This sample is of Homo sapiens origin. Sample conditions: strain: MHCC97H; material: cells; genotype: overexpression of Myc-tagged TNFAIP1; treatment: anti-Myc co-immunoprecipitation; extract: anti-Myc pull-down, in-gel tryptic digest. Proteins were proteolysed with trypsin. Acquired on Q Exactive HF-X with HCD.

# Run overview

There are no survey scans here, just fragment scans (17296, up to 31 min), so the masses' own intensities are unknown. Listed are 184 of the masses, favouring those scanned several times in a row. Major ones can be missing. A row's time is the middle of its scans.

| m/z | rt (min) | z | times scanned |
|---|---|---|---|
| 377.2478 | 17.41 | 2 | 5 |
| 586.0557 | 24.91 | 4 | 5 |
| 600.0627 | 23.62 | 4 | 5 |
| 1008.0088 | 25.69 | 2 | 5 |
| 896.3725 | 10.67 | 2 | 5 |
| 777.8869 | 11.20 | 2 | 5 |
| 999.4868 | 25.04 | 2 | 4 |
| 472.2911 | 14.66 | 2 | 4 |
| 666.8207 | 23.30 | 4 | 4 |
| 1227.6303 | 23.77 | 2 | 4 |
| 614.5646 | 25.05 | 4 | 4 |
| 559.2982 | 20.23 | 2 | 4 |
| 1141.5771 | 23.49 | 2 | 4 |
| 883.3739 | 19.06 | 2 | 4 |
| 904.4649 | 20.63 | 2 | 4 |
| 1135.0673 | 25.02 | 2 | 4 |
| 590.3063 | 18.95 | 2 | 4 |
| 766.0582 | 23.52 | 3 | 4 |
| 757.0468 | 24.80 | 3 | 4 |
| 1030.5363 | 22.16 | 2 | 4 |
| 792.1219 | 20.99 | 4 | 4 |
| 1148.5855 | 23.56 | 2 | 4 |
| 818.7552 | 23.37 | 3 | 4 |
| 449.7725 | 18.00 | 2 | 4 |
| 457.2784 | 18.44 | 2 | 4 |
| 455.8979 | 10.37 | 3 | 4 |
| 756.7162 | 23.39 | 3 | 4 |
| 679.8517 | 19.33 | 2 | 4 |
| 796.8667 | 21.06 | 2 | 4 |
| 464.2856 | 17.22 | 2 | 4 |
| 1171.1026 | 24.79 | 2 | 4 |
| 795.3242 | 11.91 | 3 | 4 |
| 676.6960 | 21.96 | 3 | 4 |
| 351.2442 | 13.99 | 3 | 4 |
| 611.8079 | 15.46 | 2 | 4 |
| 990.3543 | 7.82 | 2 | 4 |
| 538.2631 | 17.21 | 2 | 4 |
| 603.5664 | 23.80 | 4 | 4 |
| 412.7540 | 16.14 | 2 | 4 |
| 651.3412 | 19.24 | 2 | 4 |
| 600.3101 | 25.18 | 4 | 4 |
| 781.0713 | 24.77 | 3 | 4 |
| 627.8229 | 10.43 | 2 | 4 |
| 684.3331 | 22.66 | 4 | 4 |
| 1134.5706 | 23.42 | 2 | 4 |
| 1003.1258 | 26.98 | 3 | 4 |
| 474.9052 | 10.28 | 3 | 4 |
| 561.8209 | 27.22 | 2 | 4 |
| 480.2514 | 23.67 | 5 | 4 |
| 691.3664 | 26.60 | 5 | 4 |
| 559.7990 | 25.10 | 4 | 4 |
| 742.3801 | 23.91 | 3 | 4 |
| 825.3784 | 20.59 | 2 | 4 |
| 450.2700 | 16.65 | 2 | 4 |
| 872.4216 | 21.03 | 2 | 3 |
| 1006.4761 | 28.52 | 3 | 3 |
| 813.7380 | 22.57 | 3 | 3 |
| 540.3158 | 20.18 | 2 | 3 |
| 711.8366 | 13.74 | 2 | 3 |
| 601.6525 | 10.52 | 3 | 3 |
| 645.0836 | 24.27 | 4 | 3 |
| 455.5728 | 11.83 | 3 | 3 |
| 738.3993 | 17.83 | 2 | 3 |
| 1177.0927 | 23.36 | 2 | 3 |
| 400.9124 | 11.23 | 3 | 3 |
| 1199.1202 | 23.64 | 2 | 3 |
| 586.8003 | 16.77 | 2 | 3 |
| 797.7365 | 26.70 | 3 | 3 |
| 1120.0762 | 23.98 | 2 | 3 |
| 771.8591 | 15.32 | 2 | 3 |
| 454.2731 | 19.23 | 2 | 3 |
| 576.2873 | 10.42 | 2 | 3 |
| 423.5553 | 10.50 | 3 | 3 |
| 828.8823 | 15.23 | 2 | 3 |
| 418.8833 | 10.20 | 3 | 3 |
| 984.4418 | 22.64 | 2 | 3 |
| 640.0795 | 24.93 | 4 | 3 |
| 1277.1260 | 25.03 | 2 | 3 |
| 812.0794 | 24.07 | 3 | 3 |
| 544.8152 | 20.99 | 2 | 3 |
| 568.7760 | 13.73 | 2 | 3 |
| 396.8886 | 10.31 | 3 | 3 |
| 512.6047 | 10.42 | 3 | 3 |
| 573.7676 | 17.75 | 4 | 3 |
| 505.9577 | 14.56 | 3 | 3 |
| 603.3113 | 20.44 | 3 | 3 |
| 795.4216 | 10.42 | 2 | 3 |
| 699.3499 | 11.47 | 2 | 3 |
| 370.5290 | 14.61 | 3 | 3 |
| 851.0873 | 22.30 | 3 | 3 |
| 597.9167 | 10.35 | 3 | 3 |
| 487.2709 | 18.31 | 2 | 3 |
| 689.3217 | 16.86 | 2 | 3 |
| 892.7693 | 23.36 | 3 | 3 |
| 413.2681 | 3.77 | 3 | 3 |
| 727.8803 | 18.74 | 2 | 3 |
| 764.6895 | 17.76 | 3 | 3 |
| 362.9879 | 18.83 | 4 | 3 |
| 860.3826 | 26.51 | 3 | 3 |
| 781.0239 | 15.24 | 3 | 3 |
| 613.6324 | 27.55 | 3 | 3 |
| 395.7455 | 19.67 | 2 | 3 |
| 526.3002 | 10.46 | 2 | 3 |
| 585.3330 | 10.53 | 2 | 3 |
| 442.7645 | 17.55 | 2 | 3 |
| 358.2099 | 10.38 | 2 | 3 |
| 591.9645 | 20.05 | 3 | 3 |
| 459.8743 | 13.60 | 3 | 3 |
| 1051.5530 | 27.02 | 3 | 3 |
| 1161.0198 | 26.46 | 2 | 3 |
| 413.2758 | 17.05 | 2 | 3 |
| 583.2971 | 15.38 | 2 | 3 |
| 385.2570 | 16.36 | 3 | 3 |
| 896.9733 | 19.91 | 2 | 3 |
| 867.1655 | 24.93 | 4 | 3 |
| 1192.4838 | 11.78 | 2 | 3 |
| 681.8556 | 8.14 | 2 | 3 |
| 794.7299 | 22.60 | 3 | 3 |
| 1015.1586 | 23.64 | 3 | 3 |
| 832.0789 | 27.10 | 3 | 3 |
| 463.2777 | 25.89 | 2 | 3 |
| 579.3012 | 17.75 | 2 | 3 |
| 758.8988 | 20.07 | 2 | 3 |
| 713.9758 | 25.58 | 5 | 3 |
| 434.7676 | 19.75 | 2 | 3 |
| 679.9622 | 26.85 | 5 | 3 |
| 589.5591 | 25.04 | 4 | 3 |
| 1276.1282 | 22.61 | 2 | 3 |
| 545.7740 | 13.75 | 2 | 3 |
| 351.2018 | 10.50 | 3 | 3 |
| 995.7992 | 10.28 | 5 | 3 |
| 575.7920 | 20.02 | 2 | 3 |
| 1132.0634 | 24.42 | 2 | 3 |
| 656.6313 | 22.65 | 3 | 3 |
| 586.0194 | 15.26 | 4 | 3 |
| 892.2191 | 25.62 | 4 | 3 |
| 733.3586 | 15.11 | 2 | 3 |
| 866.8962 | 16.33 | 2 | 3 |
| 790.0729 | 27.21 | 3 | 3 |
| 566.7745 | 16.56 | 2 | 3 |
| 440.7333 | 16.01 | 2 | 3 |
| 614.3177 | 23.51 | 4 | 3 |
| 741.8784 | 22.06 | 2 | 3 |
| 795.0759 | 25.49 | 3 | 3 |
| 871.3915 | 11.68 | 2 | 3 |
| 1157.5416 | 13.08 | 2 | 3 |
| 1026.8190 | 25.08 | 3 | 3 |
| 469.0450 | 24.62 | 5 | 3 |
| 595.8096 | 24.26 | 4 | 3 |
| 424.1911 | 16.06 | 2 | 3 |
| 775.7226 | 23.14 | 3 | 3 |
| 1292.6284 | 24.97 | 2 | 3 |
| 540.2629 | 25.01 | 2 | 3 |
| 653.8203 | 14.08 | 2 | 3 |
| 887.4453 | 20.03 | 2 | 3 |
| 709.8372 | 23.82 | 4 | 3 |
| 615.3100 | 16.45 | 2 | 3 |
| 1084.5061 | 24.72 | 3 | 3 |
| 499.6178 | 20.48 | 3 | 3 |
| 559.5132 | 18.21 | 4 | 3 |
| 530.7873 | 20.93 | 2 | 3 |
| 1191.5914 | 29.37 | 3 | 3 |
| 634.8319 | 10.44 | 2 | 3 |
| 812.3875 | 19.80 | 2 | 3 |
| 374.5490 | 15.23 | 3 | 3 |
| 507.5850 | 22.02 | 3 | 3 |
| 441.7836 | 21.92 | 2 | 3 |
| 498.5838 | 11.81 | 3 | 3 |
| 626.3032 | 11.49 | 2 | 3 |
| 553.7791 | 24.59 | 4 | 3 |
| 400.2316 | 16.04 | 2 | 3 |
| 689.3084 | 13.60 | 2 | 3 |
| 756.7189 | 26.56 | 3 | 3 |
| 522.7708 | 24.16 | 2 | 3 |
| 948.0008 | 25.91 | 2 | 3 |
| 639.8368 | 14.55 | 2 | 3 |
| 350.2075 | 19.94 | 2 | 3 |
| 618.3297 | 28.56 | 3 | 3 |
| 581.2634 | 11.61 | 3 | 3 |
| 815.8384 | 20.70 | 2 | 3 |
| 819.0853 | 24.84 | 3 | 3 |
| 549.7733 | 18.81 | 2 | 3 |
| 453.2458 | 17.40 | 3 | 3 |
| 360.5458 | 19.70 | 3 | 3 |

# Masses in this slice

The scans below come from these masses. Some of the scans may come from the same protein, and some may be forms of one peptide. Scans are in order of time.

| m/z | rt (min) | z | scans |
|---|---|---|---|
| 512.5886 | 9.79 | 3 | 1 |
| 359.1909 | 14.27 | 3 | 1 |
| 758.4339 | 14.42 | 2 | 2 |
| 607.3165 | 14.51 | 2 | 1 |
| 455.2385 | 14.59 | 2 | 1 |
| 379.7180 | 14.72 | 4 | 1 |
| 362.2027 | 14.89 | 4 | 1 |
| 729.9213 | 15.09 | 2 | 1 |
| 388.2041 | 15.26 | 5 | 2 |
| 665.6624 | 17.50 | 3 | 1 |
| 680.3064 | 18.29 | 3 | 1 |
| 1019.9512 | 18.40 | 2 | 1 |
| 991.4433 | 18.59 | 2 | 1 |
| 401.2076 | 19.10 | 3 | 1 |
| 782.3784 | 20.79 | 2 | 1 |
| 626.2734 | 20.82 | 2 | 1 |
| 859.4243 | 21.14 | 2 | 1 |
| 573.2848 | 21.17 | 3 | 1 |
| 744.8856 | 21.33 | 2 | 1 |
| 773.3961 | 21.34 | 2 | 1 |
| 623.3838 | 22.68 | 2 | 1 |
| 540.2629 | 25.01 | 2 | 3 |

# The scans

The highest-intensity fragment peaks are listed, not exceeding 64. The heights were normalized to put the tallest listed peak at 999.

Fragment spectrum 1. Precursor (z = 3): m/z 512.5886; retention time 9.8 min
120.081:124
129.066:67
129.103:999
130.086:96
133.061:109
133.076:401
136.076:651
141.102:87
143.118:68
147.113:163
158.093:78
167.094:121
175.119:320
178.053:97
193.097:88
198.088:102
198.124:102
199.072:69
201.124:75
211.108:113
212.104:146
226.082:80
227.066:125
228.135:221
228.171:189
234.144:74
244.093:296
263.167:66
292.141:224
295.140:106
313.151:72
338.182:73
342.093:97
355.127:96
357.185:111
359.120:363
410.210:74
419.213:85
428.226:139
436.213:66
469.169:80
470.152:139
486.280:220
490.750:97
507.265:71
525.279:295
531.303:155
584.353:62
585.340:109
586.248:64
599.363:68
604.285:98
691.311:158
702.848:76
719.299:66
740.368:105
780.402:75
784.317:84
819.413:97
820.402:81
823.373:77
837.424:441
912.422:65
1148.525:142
Labelled peaks:
- y(1) +K, 147.113
- y(2) +S, 234.144
- y(3) +H(cam), 428.226
- y(4) +P, 525.279
- y(6) +NT, 740.368
- y(7) +P, 837.424
- y(7)^2+, 419.213
- b(2) +VQ, 228.135
- b(5) +DQD, 586.248
- y(1)-H2O, 129.103
- y(1)-NH3, 130.086
- y(4)-H2O, 507.265
- y(7)-H2O, 819.413
- y(7)-NH3, 820.402
- b(2)-NH3, 211.108
- internal PNT-H2O, 295.140
- internal PNT, 313.151
- internal DQD, 359.120
- internal PNTPH(cam), 604.285
Interpretation: VQDQDLPNTPH(cam)SK (confidence 90%)

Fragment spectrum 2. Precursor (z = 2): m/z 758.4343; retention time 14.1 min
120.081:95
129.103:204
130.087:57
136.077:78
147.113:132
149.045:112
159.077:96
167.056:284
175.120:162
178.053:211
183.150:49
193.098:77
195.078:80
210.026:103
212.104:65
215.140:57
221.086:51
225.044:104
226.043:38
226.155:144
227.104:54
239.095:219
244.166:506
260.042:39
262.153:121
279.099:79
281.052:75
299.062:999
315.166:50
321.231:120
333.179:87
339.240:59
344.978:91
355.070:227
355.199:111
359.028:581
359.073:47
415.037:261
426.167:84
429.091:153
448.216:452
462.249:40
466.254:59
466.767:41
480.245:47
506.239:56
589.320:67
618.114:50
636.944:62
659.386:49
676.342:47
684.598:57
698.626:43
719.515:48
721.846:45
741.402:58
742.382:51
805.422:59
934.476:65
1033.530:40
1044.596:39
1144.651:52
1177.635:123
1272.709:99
Labelled peaks:
- y(1) +K, 147.113
- y(2) +P, 244.166
- y(10), 1177.635
- y(10)^2+, 589.320
- b(2) +KP, 226.155
- b(3) +L, 339.240
- b(8)^2+, 466.254
- b(9) +I, 1044.596
- b(11) +VE, 1272.709
- y(1)-H2O, 129.103
- y(1)-NH3, 130.087
- y(3)-H2O, 355.199
- b(3)-H2O, 321.231
Interpretation: KPLPDH(cam)VSIVEPK (confidence 45%); or KPLPD(cam)HVSIVEPK (confidence 20%); or something else (confidence 35%)

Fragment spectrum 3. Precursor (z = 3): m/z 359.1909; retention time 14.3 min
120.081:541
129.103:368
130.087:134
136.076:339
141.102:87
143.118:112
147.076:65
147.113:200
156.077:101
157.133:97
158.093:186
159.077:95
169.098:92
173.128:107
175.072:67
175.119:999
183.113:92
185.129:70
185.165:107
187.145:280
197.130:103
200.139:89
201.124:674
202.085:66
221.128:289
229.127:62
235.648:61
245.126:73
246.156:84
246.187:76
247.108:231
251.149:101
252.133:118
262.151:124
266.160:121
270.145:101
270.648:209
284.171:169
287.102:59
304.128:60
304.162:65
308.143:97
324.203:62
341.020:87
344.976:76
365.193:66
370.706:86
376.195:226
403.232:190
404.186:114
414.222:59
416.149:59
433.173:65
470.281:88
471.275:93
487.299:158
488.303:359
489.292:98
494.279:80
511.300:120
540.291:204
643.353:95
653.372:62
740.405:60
Labelled peaks:
- y(1) +R, 175.119
- y(2) +E, 304.162
- y(3) +V, 403.232
- y(4) +H, 540.291
- y(4)^2+, 270.648
- y(5) +L, 653.372
- y(6) +S, 740.405
- y(6)^2+, 370.706
- y(7)^2+ +S, 414.222
- y(1)-NH3, 158.093
- a(2), 221.128
- immonium F, 120.081
Interpretation: TFSSLHVER (confidence 99%)

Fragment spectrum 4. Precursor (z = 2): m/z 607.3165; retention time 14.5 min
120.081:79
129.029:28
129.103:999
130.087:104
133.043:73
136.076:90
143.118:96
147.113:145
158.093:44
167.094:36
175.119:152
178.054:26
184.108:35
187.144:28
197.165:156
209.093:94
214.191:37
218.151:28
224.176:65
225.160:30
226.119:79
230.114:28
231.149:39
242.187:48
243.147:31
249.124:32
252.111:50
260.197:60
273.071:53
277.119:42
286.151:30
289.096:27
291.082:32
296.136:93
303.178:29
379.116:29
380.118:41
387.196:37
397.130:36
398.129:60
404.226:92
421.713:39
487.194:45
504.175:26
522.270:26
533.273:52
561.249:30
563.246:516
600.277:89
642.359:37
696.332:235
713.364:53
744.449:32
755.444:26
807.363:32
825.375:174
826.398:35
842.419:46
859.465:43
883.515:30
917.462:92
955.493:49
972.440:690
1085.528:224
Labelled peaks:
- y(1) +R, 175.119
- y(2) +Q, 303.178
- y(3) +T, 404.226
- y(4) +E, 533.273
- y(5) +Y, 696.332
- y(6) +E, 825.375
- y(7) +F, 972.440
- y(8) +I, 1085.528
- b(2) +KI, 242.187
- y(1)-NH3, 158.093
- y(2)-NH3, 286.151
- y(3)-NH3, 387.196
- y(6)-H2O, 807.363
- b(2)-H2O, 224.176
- b(2)-NH3, 225.160
- a(2), 214.191
- immonium F, 120.081
- immonium Y, 136.076
Interpretation: KIFEYETQR (confidence 99%)

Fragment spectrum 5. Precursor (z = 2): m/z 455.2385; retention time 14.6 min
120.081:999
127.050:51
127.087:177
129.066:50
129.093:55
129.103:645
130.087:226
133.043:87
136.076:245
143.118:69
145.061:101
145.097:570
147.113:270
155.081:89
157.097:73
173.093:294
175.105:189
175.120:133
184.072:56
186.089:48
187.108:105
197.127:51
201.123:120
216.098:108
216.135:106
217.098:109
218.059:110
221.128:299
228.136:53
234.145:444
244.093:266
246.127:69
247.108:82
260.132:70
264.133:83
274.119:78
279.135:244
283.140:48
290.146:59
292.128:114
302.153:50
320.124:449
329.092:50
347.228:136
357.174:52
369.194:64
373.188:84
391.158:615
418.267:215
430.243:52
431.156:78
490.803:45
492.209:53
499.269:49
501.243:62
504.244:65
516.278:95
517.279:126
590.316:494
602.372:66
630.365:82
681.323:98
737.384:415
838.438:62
Labelled peaks:
- y(1) +K, 147.113
- y(2) +S, 234.145
- y(3) +I, 347.228
- y(4) +A, 418.267
- y(5) +D(cam), 590.316
- y(6) +F, 737.384
- y(6)^2+, 369.194
- y(7) +T, 838.438
- b(2) +AT, 173.093
- b(4) +FD(cam), 492.209
- y(1)-H2O, 129.103
- y(1)-NH3, 130.087
- y(2)-H2O, 216.135
- y(4)-NH3^2+, 201.123
- b(2)-H2O, 155.081
- b(3)-H2O, 302.153
- a(2), 145.097
- internal D(cam)A-CO, 216.098
- internal D(cam)A, 244.093
- internal FD(cam)-CO, 292.128
- internal FD(cam), 320.124
- internal FD(cam)AI, 504.244
- immonium F, 120.081
Interpretation: ATFD(cam)AISK (confidence 90%)

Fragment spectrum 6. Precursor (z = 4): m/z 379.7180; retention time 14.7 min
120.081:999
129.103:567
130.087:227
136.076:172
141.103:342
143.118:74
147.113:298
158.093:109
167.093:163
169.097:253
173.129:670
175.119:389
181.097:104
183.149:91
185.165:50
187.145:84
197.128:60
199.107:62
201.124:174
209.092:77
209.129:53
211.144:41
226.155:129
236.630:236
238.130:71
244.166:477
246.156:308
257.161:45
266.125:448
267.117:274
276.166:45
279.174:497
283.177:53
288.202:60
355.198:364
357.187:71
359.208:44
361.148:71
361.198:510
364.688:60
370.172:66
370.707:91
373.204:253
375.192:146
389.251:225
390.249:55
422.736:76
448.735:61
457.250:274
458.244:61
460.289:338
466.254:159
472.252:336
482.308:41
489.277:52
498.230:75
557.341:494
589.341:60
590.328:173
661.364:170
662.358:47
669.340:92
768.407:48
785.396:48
Labelled peaks:
- y(1) +K, 147.113
- y(2) +P, 244.166
- y(3) +E, 373.204
- b(2) +(cam)-KP, 283.177
- b(7)^2+, 422.736
- b(8)^2+ +S, 466.254
- b(12)^3+, 457.250
- y(1)-H2O, 129.103
- y(1)-NH3, 130.087
- y(2)-H2O, 226.155
- y(3)-H2O, 355.198
- b(5)-H2O, 590.328
- b(6)-NH3^2+, 364.688
Interpretation: (cam)-KPLPDHVSIVEPK (confidence 70%); or something else (confidence 30%)

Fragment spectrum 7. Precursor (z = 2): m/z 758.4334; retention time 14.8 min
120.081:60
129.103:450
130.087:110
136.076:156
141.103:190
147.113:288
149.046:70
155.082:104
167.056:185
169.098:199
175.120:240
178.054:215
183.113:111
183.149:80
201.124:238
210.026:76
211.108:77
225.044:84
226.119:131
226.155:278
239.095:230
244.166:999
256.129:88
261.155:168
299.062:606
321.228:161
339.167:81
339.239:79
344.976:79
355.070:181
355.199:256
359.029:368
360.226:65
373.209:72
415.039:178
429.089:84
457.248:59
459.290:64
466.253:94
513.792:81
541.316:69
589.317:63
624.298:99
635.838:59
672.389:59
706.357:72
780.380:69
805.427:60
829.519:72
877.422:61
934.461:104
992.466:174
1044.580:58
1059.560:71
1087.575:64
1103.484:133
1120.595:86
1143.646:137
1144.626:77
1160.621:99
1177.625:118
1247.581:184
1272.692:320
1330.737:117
Labelled peaks:
- y(1) +K, 147.113
- y(2) +P, 244.166
- y(3) +E, 373.209
- y(6) +SIV, 672.389
- y(10), 1177.625
- y(10)^2+, 589.317
- b(2) +KP, 226.155
- b(3) +L, 339.239
- b(8)^2+, 466.253
- b(9) +I, 1044.580
- b(10) +V, 1143.646
- b(11) +E, 1272.692
- y(1)-H2O, 129.103
- y(1)-NH3, 130.087
- y(3)-H2O, 355.199
- b(3)-H2O, 321.228
- b(8)-H2O^2+, 457.248
- b(9)-H2O^2+, 513.792
- internal PDH(cam)VSI, 706.357
Interpretation: KPLPDH(cam)VSIVEPK (confidence 50%); or KPLPD(cam)HVSIVEPK (confidence 25%); or something else (confidence 25%)

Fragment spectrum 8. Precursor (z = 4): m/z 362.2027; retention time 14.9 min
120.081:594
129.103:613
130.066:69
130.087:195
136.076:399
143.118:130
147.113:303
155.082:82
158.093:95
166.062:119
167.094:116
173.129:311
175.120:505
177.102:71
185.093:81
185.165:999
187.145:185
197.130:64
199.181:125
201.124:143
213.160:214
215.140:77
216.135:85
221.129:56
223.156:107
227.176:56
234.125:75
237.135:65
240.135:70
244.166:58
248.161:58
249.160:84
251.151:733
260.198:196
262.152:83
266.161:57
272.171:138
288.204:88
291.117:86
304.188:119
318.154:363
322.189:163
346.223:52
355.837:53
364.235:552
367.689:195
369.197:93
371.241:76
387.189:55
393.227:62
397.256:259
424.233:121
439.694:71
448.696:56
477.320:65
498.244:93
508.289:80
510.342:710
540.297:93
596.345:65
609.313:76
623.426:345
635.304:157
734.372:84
Labelled peaks:
- y(1) +R, 175.120
- y(2) +H(cam), 369.197
- y(3) +E, 498.244
- y(4) +H, 635.304
- y(4)^2+, 318.154
- y(5) +V, 734.372
- y(5)^2+, 367.689
- y(6)^2+ +I, 424.233
- b(2) +TV, 201.124
- b(4) +EG, 387.189
- y(1)-NH3, 158.093
- a(2), 173.129
Interpretation: TVEGVLIVHEH(cam)R (confidence 70%); or something else (confidence 30%)

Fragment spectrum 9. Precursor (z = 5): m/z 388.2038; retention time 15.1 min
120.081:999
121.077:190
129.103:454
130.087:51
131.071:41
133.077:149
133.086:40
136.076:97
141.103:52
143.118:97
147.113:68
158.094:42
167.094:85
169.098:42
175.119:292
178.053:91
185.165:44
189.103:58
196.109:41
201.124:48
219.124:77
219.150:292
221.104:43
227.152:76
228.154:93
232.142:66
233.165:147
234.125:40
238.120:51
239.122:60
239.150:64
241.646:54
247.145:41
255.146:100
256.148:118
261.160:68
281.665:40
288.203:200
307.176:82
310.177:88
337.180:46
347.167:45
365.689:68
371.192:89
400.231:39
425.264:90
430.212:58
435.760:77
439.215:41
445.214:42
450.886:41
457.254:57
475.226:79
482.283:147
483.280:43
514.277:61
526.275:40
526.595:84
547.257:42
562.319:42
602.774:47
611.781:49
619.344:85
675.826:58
Labelled peaks:
- y(1) +R, 175.119
- y(2) +L, 288.203
- y(3) +H(cam), 482.283
- y(3)^2+, 241.646
- y(4) +H, 619.344
- y(4)^2+, 310.177
- y(6)^2+ +EE, 439.215
- y(8)^2+ +DT, 547.257
- y(9)^2+ +E, 611.781
- y(10)^2+ +K, 675.826
- y(10)^3+, 450.886
- y(13)^3+ +GGI, 526.595
- b(2) +IF, 261.160
- y(1)-NH3, 158.094
- y(5)-H2O^2+, 365.689
- y(6)-H2O^2+, 430.212
- y(9)-H2O^2+, 602.774
- a(2), 233.165
- internal FV-CO, 219.150
- internal FV, 247.145
- immonium F, 120.081
Interpretation: IFVGGIKEDTEEHH(cam)LR (confidence 65%); or IFVGGIKEDTEEH(cam)HLR (confidence 5%); or something else (confidence 30%)

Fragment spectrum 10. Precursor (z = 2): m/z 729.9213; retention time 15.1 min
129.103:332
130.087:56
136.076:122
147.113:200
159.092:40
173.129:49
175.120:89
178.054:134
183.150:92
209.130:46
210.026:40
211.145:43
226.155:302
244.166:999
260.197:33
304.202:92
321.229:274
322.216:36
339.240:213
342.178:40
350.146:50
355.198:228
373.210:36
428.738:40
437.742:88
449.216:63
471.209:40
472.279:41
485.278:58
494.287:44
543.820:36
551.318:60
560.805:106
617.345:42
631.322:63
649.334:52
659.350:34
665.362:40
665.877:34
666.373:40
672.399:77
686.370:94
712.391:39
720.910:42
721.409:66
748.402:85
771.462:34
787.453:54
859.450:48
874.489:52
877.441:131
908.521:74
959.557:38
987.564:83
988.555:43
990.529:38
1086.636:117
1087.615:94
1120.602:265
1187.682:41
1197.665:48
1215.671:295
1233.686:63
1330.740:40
Labelled peaks:
- y(1) +K, 147.113
- y(2) +P, 244.166
- y(3) +E, 373.210
- y(4) +V, 472.279
- y(6) +SI, 672.399
- y(7) +V, 771.462
- y(8) +H, 908.521
- y(10) +PD, 1120.602
- y(10)^2+, 560.805
- y(11) +L, 1233.686
- y(11)^2+, 617.345
- y(12) +P, 1330.740
- y(12)^2+, 665.877
- b(2) +KP, 226.155
- b(3) +L, 339.240
- b(5) +PD, 551.318
- b(7) +HV, 787.453
- b(8)^2+ +S, 437.742
- b(9) +I, 987.564
- b(9)^2+, 494.287
- b(10) +V, 1086.636
- b(10)^2+, 543.820
- b(11) +E, 1215.671
- y(1)-H2O, 129.103
- y(1)-NH3, 130.087
- y(3)-H2O, 355.198
- b(2)-NH3, 209.130
- b(3)-H2O, 321.229
- b(3)-NH3, 322.216
- b(8)-H2O^2+, 428.738
- b(9)-H2O^2+, 485.278
- b(11)-H2O, 1197.665
- a(11), 1187.682
- parent-H2O^2+, 720.910
- parent-NH3^2+, 721.409
- internal PL-CO, 183.150
- internal PL, 211.145
- internal PDH, 350.146
- internal PDHV, 449.216
- internal PDHVSI, 649.334
- internal PLPDHV, 659.350
- y(12)^2+ M+1, 666.373
Interpretation: KPLPDHVSIVEPK (confidence 99%)

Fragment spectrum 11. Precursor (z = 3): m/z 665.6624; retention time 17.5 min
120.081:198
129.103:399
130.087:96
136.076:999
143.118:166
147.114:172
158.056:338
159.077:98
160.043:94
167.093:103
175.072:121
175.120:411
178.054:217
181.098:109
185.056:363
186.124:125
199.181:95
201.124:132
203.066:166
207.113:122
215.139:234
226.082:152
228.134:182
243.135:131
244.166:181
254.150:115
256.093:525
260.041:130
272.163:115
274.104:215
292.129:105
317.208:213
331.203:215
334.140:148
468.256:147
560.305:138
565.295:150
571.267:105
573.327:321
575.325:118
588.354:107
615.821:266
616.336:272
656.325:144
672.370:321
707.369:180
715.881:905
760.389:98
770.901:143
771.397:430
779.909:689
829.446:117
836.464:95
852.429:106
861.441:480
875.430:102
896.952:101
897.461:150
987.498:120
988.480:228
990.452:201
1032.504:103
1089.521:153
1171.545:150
Labelled peaks:
- y(1) +R, 175.120
- y(6), 616.336
- y(8)^2+ +YR, 468.256
- y(9)^2+ +H(cam), 565.295
- y(10)^2+ +T, 615.821
- y(11)^2+ +I, 672.370
- y(12)^2+ +S, 715.881
- y(13)^2+ +Q, 779.909
- y(14)^2+ +Y, 861.441
- y(15)^2+ +A, 896.952
- b(2) +DS, 203.066
- b(3) +A, 274.104
- y(12)-NH3^2+, 707.369
- y(13)-H2O^2+, 770.901
- y(13)-NH3^2+, 771.397
- y(14)-H2O^2+, 852.429
- b(2)-H2O, 185.056
- b(3)-H2O, 256.093
- a(2), 175.072
- internal SA, 159.077
- internal SI, 201.124
- internal IT, 215.139
- internal YQ, 292.129
- immonium Y, 136.076
- y(15)^2+ M+1, 897.461
Interpretation: DSAYQSITH(cam)YRPVSASR (confidence 90%)

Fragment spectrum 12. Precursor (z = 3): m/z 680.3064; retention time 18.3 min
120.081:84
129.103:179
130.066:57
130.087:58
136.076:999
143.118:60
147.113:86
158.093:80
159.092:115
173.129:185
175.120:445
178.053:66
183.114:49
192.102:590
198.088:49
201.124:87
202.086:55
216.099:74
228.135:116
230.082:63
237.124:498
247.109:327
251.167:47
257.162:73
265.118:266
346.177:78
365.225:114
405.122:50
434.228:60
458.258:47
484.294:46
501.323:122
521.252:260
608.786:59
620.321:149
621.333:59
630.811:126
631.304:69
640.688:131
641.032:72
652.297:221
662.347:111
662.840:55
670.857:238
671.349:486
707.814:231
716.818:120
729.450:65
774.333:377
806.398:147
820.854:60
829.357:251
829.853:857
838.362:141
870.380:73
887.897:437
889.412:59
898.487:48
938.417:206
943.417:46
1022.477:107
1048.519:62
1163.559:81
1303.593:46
Labelled peaks:
- y(1) +R, 175.120
- y(4) +SC(cam)V, 521.252
- y(5) +V, 620.321
- y(6) +W, 806.398
- y(8) +SE, 1022.477
- y(9)^2+ +H(cam), 608.786
- y(10) +S, 1303.593
- y(10)^2+, 652.297
- y(11)^2+ +E, 716.818
- y(12)^2+ +D, 774.333
- y(13)^2+ +Q, 838.362
- y(14)^2+ +V, 887.897
- y(15)^2+ +T, 938.417
- b(2) +YT, 265.118
- y(1)-NH3, 158.093
- y(2)-NH3, 257.162
- y(11)-H2O^2+, 707.814
- y(13)-H2O^2+, 829.357
- y(13)-NH3^2+, 829.853
- b(2)-H2O, 247.109
- b(3)-H2O, 346.177
- a(2), 237.124
- internal TV-CO, 173.129
- internal TV-H2O, 183.114
- internal TV, 201.124
- internal VQ, 228.135
- immonium Y, 136.076
- immonium W, 159.092
Interpretation: YTVQDESH(cam)SEWVSC(cam)VR (confidence 90%)

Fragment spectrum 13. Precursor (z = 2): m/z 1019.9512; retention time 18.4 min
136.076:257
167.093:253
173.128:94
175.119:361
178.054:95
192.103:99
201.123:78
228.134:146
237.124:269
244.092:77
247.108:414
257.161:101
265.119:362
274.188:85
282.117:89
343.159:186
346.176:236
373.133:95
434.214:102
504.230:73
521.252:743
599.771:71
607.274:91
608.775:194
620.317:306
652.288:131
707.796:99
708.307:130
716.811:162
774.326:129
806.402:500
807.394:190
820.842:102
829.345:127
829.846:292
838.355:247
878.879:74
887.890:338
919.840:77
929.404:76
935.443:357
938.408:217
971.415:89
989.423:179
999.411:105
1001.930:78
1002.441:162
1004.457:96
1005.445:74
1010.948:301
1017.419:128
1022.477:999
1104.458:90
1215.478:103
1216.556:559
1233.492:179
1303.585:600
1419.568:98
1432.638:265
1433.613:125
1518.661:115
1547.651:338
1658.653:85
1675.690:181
The same neutral mass as scan 12, in a different charge state and at about the same time. Recurring here: that scan's y(9)^2+, y(10), y(10)^2+, y(11)^2+, y(12)^2+, y(13)^2+, y(14)^2+ and y(15)^2+.
Labelled peaks:
- y(1) +R, 175.119
- y(2) +V, 274.188
- y(3) +C(cam), 434.214
- y(4) +S, 521.252
- y(5) +V, 620.317
- y(6) +W, 806.402
- y(7) +E, 935.443
- y(8) +S, 1022.477
- y(9) +H(cam), 1216.556
- y(9)^2+, 608.775
- y(10) +S, 1303.585
- y(10)^2+, 652.288
- y(11) +E, 1432.638
- y(11)^2+, 716.811
- y(12) +D, 1547.651
- y(12)^2+, 774.326
- y(13) +Q, 1675.690
- y(13)^2+, 838.355
- y(14)^2+ +V, 887.890
- y(15)^2+ +T, 938.408
- b(2) +YT, 265.119
- b(5) +VQD, 607.274
- b(8) +ESH(cam), 1017.419
- b(9) +S, 1104.458
- b(10) +E, 1233.492
- b(11) +W, 1419.568
- b(12) +V, 1518.661
- y(2)-NH3, 257.161
- y(4)-NH3, 504.230
- y(8)-H2O, 1004.457
- y(8)-NH3, 1005.445
- y(9)-H2O^2+, 599.771
- y(11)-NH3^2+, 708.307
- y(13)-NH3, 1658.653
- y(13)-H2O^2+, 829.345
- y(13)-NH3^2+, 829.846
- y(14)-H2O^2+, 878.879
- y(15)-H2O^2+, 929.404
- b(2)-H2O, 247.108
- b(3)-H2O, 346.176
- b(8)-H2O, 999.411
- b(10)-H2O, 1215.478
- a(2), 237.124
- parent-H2O^2+, 1010.948
- internal TV-CO, 173.128
- internal TV, 201.123
- internal VQ, 228.134
- internal QD, 244.092
- internal SH(cam), 282.117
- internal VQD, 343.159
- internal QDE, 373.133
- immonium Y, 136.076
Interpretation: YTVQDESH(cam)SEWVSC(cam)VR (confidence 90%)

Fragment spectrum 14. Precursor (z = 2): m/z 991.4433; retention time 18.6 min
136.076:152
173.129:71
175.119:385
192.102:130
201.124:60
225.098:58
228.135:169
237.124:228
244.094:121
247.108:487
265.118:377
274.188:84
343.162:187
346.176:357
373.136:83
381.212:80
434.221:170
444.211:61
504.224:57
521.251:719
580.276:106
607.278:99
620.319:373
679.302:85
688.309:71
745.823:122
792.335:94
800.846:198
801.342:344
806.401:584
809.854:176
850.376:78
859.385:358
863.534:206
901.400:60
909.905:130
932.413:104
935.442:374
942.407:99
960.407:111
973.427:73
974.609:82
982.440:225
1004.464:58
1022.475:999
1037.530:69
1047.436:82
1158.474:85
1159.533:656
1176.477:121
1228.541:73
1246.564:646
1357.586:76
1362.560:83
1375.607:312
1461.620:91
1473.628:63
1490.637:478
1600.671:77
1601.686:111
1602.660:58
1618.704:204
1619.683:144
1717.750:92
Relative to scan 13, the neutral mass is about 57.02 Da lighter. The peaks in common include scan 13's y(1), y(2), y(3), y(4), y(5), y(6), y(7) and y(8). Moved by the same mass: scan 13's b(8) to 960.407, b(9) to 1047.436, b(10) to 1176.477, b(11) to 1362.560, b(12) to 1461.620.
Labelled peaks:
- y(1) +R, 175.119
- y(2) +V, 274.188
- y(3) +C(cam), 434.221
- y(4) +S, 521.251
- y(5) +V, 620.319
- y(6) +W, 806.401
- y(7) +E, 935.442
- y(8) +S, 1022.475
- y(9) +H, 1159.533
- y(9)^2+, 580.276
- y(10) +S, 1246.564
- y(11) +E, 1375.607
- y(11)^2+, 688.309
- y(12) +D, 1490.637
- y(12)^2+, 745.823
- y(13) +Q, 1618.704
- y(13)^2+, 809.854
- y(14) +V, 1717.750
- y(14)^2+, 859.385
- y(15)^2+ +T, 909.905
- b(2) +YT, 265.118
- b(5) +VQD, 607.278
- b(8) +ESH, 960.407
- b(9) +S, 1047.436
- b(10) +E, 1176.477
- b(11) +W, 1362.560
- b(12) +V, 1461.620
- y(4)-NH3, 504.224
- y(8)-H2O, 1004.464
- y(10)-H2O, 1228.541
- y(11)-H2O, 1357.586
- y(11)-H2O^2+, 679.302
- y(13)-H2O, 1600.671
- y(13)-H2O^2+, 800.846
- y(13)-NH3^2+, 801.342
- y(14)-H2O^2+, 850.376
- y(15)-NH3^2+, 901.400
- b(2)-H2O, 247.108
- b(3)-H2O, 346.176
- b(8)-H2O, 942.407
- b(10)-H2O, 1158.474
- a(2), 237.124
- a(8), 932.413
- parent-H2O^2+, 982.440
- internal TV-CO, 173.129
- internal TV, 201.124
- internal SH, 225.098
- internal VQ, 228.135
- internal QD, 244.094
- internal VQD, 343.162
- internal QDE, 373.136
- internal TVQD, 444.211
- immonium Y, 136.076
- y(13)-H2O M+1, 1601.686
Interpretation: YTVQDESHSEWVSC(cam)VR (confidence 99%)

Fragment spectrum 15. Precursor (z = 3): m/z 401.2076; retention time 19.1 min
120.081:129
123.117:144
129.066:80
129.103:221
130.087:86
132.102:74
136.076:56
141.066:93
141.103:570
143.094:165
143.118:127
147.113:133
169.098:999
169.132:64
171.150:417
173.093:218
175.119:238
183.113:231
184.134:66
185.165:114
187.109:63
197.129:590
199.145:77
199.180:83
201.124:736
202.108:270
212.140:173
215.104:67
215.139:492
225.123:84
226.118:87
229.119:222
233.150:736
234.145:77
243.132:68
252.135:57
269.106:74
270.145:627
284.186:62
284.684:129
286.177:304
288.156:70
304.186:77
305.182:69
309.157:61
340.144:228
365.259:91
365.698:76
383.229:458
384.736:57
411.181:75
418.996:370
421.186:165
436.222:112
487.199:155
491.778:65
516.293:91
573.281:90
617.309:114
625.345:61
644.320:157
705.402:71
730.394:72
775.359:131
Labelled peaks:
- y(1) +K, 147.113
- y(2) +S, 234.145
- y(3) +A, 305.182
- y(4) +M, 436.222
- y(5) +H, 573.281
- y(6) +A, 644.320
- y(7) +M, 775.359
- b(2) +VV, 199.145
- y(1)-H2O, 129.103
- y(1)-NH3, 130.087
- y(3)-NH3, 288.156
- a(2), 171.150
- a(3), 286.177
Interpretation: VVDLMAHMASK (confidence 90%)

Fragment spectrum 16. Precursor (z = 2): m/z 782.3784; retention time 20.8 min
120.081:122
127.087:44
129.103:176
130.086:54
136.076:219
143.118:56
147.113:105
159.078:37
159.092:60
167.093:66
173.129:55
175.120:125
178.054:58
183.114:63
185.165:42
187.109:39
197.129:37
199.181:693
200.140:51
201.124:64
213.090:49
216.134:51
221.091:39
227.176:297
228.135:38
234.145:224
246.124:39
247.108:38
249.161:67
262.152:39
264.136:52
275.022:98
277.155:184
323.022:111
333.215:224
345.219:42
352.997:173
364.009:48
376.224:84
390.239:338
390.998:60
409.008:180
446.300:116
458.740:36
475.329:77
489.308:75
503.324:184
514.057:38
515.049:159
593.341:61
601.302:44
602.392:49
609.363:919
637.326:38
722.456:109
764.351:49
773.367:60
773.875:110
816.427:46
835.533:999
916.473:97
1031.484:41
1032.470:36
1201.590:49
Labelled peaks:
- y(1) +R, 175.120
- y(2) +S, 262.152
- y(5) +LAF, 593.341
- y(7) +H(cam)E, 916.473
- y(7)^2+, 458.740
- y(8) +D, 1031.484
- y(10) +GL, 1201.590
- y(10)^2+, 601.302
- a(2), 264.136
- parent-H2O^2+, 773.367
- parent-NH3^2+, 773.875
- immonium F, 120.081
- immonium Y, 136.076
Interpretation: QYAGLDH(cam)ELAFSR (confidence 30%); or QYAGLDHE(cam)LAFSR (confidence 10%); or something else (confidence 60%)

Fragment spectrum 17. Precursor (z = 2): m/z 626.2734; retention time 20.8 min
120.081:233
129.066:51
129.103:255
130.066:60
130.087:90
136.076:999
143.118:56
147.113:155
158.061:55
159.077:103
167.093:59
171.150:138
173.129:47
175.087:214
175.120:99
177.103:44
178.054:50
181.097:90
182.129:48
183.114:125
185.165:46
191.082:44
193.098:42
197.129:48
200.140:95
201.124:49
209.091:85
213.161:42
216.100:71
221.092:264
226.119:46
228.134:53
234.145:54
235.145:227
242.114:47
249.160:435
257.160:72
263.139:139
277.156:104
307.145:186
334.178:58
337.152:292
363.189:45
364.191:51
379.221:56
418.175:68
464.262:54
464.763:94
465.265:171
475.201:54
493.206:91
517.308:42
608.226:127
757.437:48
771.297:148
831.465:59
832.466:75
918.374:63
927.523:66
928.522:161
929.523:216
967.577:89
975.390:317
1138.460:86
Labelled peaks:
- y(1) +K, 147.113
- y(2) +C(cam), 307.145
- y(3) +E(cam), 493.206
- y(4) +D, 608.226
- y(5) +Y, 771.297
- y(6) +F, 918.374
- y(7) +G, 975.390
- y(8) +Y, 1138.460
- b(2) +IY, 277.156
- b(3) +G, 334.178
- y(1)-H2O, 129.103
- y(1)-NH3, 130.087
- y(3)-H2O, 475.201
- a(2), 249.160
- internal YG-CO, 193.098
- internal YG, 221.092
- immonium F, 120.081
- immonium Y, 136.076
Interpretation: IYGFYDE(cam)C(cam)K (confidence 65%); or IYGFYD(cam)EC(cam)K (confidence 10%); or something else (confidence 25%)

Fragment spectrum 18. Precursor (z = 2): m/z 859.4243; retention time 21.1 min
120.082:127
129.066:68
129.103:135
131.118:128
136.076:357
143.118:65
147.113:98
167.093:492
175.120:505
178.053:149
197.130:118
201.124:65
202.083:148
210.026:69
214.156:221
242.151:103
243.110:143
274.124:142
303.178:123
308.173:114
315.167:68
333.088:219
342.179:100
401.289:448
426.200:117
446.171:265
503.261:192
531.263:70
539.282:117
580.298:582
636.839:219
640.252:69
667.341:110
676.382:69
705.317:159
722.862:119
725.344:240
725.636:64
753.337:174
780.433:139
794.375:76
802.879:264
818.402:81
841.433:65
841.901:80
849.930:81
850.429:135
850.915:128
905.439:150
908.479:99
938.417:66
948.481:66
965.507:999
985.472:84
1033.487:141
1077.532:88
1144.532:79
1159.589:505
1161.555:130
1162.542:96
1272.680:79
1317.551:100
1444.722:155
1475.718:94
Labelled peaks:
- y(1) +R, 175.120
- y(3) +LL, 401.289
- y(6) +YTD, 780.433
- y(7) +Q, 908.479
- y(8) +G, 965.507
- y(9) +H(cam), 1159.589
- y(9)^2+, 580.298
- y(10) +I, 1272.680
- y(10)^2+, 636.839
- y(12) +GD, 1444.722
- y(12)^2+, 722.862
- y(13)^2+ +C(cam), 802.879
- b(2) +IC(cam), 274.124
- b(4) +GD, 446.171
- b(6) +IH(cam), 753.337
- b(8) +GQ, 938.417
- b(11) +YTD, 1317.551
- y(8)-NH3, 948.481
- a(6), 725.344
- parent-NH3^2+, 850.915
- internal IH(cam), 308.173
- internal C(cam)GD, 333.088
- immonium Y, 136.076
Interpretation: IC(cam)GDIH(cam)GQYTDLLR (confidence 90%)

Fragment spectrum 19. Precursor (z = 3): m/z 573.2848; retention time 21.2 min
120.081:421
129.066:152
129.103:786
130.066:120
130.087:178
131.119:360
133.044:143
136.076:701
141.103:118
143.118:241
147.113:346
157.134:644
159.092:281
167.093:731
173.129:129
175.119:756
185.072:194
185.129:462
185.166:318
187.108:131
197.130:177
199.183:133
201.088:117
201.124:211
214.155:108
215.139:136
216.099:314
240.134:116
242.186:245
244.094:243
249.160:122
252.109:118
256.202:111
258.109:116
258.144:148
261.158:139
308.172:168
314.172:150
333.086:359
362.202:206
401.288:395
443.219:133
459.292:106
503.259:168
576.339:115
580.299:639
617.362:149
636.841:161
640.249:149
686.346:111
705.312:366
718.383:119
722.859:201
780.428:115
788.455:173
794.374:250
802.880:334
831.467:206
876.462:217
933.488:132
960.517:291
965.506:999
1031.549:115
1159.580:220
Same neutral mass as scan 18, at another charge and at about the same time. Shared peaks include scan 18's y(3), y(6), y(8), y(9), y(9)^2+, y(10)^2+, y(12)^2+ and y(13)^2+.
Labelled peaks:
- y(1) +R, 175.119
- y(3) +LL, 401.288
- y(5) +TD, 617.362
- y(6) +Y, 780.428
- y(8) +GQ, 965.506
- y(9) +H(cam), 1159.580
- y(9)^2+, 580.299
- y(10)^2+ +I, 636.841
- y(12)^2+ +GD, 722.859
- y(13)^2+ +C(cam), 802.880
- y(13)-NH3^2+, 794.374
- internal C(cam)GD, 333.086
- immonium C(cam), 133.044
- immonium Y, 136.076
Interpretation: IC(cam)GDIH(cam)GQYTDLLR (confidence 75%); or something else (confidence 25%)

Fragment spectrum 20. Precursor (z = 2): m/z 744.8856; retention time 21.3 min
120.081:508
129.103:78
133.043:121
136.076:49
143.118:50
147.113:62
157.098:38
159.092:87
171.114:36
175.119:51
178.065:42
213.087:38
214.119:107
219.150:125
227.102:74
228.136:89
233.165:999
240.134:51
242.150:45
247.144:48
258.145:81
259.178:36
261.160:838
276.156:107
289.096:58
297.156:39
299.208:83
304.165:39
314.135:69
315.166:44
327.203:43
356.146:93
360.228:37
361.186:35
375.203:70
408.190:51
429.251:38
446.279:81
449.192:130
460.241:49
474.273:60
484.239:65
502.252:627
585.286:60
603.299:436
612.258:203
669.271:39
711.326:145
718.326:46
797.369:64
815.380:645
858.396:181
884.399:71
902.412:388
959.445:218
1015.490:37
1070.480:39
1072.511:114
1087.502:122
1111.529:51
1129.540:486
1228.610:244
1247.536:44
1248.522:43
Labelled peaks:
- y(1) +K, 147.113
- y(2) +E, 276.156
- y(4) +PE, 502.252
- y(5) +T, 603.299
- y(6) +D, 718.326
- y(7) +P, 815.380
- y(7)^2+, 408.190
- y(8) +S, 902.412
- y(9) +L, 1015.490
- y(10) +G, 1072.511
- y(11) +G, 1129.540
- y(12) +V, 1228.610
- b(2) +IF, 261.160
- b(3) +V, 360.228
- b(5) +GG, 474.273
- y(1)-H2O, 129.103
- y(2)-H2O, 258.145
- y(4)-H2O, 484.239
- y(5)-H2O, 585.286
- y(7)-H2O, 797.369
- y(8)-H2O, 884.399
- y(11)-H2O, 1111.529
- a(2), 233.165
- a(5), 446.279
- internal GL-CO, 143.118
- internal VG, 157.098
- internal GL, 171.114
- internal PD, 213.087
- internal VGG, 214.119
- internal FV-CO, 219.150
- internal PE, 227.102
- internal GGL, 228.136
- internal FV, 247.144
- internal FVG, 304.165
- internal PDT, 314.135
- internal GGLS, 315.166
- internal VGGL, 327.203
- internal PEE, 356.146
- internal FVGG, 361.186
- internal PDTPEE, 669.271
- immonium F, 120.081
Interpretation: IFVGGLSPDTPEEK (confidence 99%)

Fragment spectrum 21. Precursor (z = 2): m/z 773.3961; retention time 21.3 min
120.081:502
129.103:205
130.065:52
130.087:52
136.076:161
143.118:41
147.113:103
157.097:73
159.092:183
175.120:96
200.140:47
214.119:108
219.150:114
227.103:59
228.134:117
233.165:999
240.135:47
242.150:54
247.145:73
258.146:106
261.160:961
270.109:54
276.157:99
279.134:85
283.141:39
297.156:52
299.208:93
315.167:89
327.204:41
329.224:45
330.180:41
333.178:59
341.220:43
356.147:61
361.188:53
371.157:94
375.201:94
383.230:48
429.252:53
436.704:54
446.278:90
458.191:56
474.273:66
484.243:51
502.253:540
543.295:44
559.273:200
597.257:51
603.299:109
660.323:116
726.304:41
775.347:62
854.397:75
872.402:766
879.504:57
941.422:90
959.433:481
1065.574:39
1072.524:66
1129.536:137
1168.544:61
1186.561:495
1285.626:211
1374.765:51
Relative to scan 20, this peptide measures about 57.02 Da heavier. Shared peaks include that scan's b(2), b(5), y(1), y(2), y(4) and y(5). Shifted by that mass, divided by the ion's charge: that scan's y(6) to 775.347, y(7) to 872.402, y(7)^2+ to 436.704, y(8) to 959.433, y(9) to 1072.524.
Labelled peaks:
- y(1) +K, 147.113
- y(2) +E, 276.157
- y(4) +PE, 502.253
- y(5) +T, 603.299
- y(6) +D(cam), 775.347
- y(7) +P, 872.402
- y(7)^2+, 436.704
- y(8) +S, 959.433
- y(9) +L, 1072.524
- y(10) +G, 1129.536
- y(11) +G, 1186.561
- y(12) +V, 1285.626
- b(2) +IF, 261.160
- b(5) +VGG, 474.273
- y(1)-H2O, 129.103
- y(1)-NH3, 130.087
- y(2)-H2O, 258.146
- y(4)-H2O, 484.243
- y(7)-H2O, 854.397
- y(8)-H2O, 941.422
- y(11)-H2O, 1168.544
- a(2), 233.165
- a(5), 446.278
- internal VG, 157.097
- internal VGG, 214.119
- internal FV-CO, 219.150
- internal PE, 227.103
- internal GGL, 228.134
- internal FV, 247.145
- internal PD(cam), 270.109
- internal GGLS, 315.167
- internal VGGL, 327.204
- internal PEE, 356.147
- internal FVGG, 361.188
- internal PD(cam)T, 371.157
- internal SPD(cam)T, 458.191
- internal PD(cam)TPE, 597.257
- immonium F, 120.081
Interpretation: IFVGGLSPD(cam)TPEEK (confidence 55%); or IFVGGLSPDTPEE(cam)K (confidence 10%); or IFVGGLSPDTPE(cam)EK (confidence 10%); or something else (confidence 25%)

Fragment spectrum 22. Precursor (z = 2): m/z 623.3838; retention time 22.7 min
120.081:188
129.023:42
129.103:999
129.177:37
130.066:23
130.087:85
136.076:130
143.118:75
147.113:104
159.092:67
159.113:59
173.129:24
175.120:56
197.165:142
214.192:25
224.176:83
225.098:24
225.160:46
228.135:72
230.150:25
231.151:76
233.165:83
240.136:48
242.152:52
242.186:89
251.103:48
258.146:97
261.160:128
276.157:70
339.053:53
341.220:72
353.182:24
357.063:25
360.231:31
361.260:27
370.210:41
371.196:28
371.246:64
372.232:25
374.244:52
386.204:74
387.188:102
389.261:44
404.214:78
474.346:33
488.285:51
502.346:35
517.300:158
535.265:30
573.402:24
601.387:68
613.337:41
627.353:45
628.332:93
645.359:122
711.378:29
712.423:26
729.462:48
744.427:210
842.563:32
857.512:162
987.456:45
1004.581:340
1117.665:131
Labelled peaks:
- y(1) +K, 147.113
- y(2) +E, 276.157
- y(3) +Q, 404.214
- y(4) +L, 517.300
- y(5) +Q, 645.359
- y(6) +V, 744.427
- y(7) +L, 857.512
- y(8) +F, 1004.581
- y(9) +L, 1117.665
- b(2) +KL, 242.186
- b(4) +FL, 502.346
- b(6) +VQ, 729.462
- y(1)-H2O, 129.103
- y(1)-NH3, 130.087
- y(2)-H2O, 258.146
- y(3)-H2O, 386.204
- y(3)-NH3, 387.188
- y(5)-H2O, 627.353
- y(5)-NH3, 628.332
- b(2)-H2O, 224.176
- b(2)-NH3, 225.160
- b(3)-H2O, 371.246
- b(3)-NH3, 372.232
- a(2), 214.192
- a(3), 361.260
- a(4), 474.346
- internal VQ, 228.135
- internal LF-CO, 233.165
- internal QL, 242.152
- internal LF, 261.160
- internal LVQ, 341.220
- internal LQE-H2O, 353.182
- internal FLV, 360.231
- internal QLQ, 370.210
- internal LQE, 371.196
- internal LFL, 374.244
- internal FLVQ, 488.285
- immonium F, 120.081
Interpretation: KLFLVQLQEK (confidence 99%)

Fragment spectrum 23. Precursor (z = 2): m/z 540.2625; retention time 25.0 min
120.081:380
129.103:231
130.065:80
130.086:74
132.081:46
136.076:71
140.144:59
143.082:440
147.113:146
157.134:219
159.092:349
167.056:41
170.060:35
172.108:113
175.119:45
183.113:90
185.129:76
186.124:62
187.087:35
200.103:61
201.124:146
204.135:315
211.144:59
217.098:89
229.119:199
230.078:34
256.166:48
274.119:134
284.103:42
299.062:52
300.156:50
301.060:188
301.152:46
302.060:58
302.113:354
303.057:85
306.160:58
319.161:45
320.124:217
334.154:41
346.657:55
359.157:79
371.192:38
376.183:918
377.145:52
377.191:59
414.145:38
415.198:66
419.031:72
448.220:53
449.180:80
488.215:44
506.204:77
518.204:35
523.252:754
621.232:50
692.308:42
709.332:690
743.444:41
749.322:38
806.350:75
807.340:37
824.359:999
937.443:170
Labelled peaks:
- y(1) +K, 147.113
- y(2) +G, 204.135
- y(3) +D(cam), 376.183
- y(4) +F, 523.252
- y(5) +W, 709.332
- y(6) +D, 824.359
- y(7) +I, 937.443
- b(2) +AA, 143.082
- b(3) +I, 256.166
- b(4) +D, 371.192
- y(1)-H2O, 129.103
- y(1)-NH3, 130.086
- y(2)-H2O, 186.124
- y(3)-NH3, 359.157
- y(5)-NH3, 692.308
- y(5)-NH3^2+, 346.657
- y(6)-H2O, 806.350
- y(6)-NH3, 807.340
- internal AI-CO, 157.134
- internal AI, 185.129
- internal ID-CO, 201.124
- internal ID, 229.119
- internal D(cam)G, 230.078
- internal DW-CO, 274.119
- internal AID, 300.156
- internal DW, 302.113
- internal WF-CO, 306.160
- internal FD(cam), 320.124
- internal WF, 334.154
- internal FD(cam)G, 377.145
- internal IDW, 415.198
- internal DWF, 449.180
- internal WFD(cam), 506.204
- internal DWFD(cam), 621.232
- immonium F, 120.081
- immonium W, 159.092
Interpretation: AAIDWFD(cam)GK (confidence 75%); or something else (confidence 25%)

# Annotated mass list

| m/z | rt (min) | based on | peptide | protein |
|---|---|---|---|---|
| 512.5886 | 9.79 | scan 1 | VQDQDLPNTPH(cam)SK | DSC1, a contaminant |
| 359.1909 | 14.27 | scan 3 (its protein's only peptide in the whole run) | TFSSLHVER | ALG5 (rests on one peptide) |
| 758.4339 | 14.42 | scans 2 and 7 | KPLPDH(cam)VSIVEPK (only a guess) | RPS3, if the peptide is right |
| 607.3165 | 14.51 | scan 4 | KIFEYETQR | EMD |
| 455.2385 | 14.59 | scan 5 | ATFD(cam)AISK | RPS2 |
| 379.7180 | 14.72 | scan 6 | (cam)-KPLPDHVSIVEPK (uncertain) | RPS3, if the peptide is right |
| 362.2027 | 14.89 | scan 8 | TVEGVLIVHEH(cam)R (uncertain) | NUDT21, if the peptide is right |
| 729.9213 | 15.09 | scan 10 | KPLPDHVSIVEPK | RPS3 |
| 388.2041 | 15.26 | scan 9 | IFVGGIKEDTEEHH(cam)LR (uncertain) | HNRNPA2B1 (or a close relative), if the peptide is right |
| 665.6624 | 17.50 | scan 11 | DSAYQSITH(cam)YRPVSASR | EMD |
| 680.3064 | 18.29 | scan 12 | YTVQDESH(cam)SEWVSC(cam)VR | RACK1 |
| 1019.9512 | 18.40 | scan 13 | YTVQDESH(cam)SEWVSC(cam)VR | RACK1 |
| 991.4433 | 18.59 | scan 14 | YTVQDESHSEWVSC(cam)VR | RACK1 |
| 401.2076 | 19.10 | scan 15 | VVDLMAHMASK | GAPDH |
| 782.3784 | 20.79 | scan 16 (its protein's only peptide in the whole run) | QYAGLDH(cam)ELAFSR (only a guess) | SIGMAR1, if the peptide is right (rests on one peptide) |
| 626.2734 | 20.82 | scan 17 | IYGFYDE(cam)C(cam)K (uncertain) | PPP1CA (or a close relative), if the peptide is right |
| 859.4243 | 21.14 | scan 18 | IC(cam)GDIH(cam)GQYTDLLR | PPP1CB |
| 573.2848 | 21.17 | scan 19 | IC(cam)GDIH(cam)GQYTDLLR (uncertain) | PPP1CB, if the peptide is right |
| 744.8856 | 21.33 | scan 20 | IFVGGLSPDTPEEK | HNRNPD |
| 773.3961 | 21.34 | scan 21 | IFVGGLSPD(cam)TPEEK (uncertain) | HNRNPD, if the peptide is right |
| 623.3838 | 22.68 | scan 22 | KLFLVQLQEK | NUDT21 |
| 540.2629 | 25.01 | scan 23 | AAIDWFD(cam)GK (uncertain) | TAF15 (or a close relative), if the peptide is right |

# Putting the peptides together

- Scans 4 and 11: 2 peptides of Emerin (EMD, P50402). These scans cover residues 37-45 and 158-174 of its 254 residues.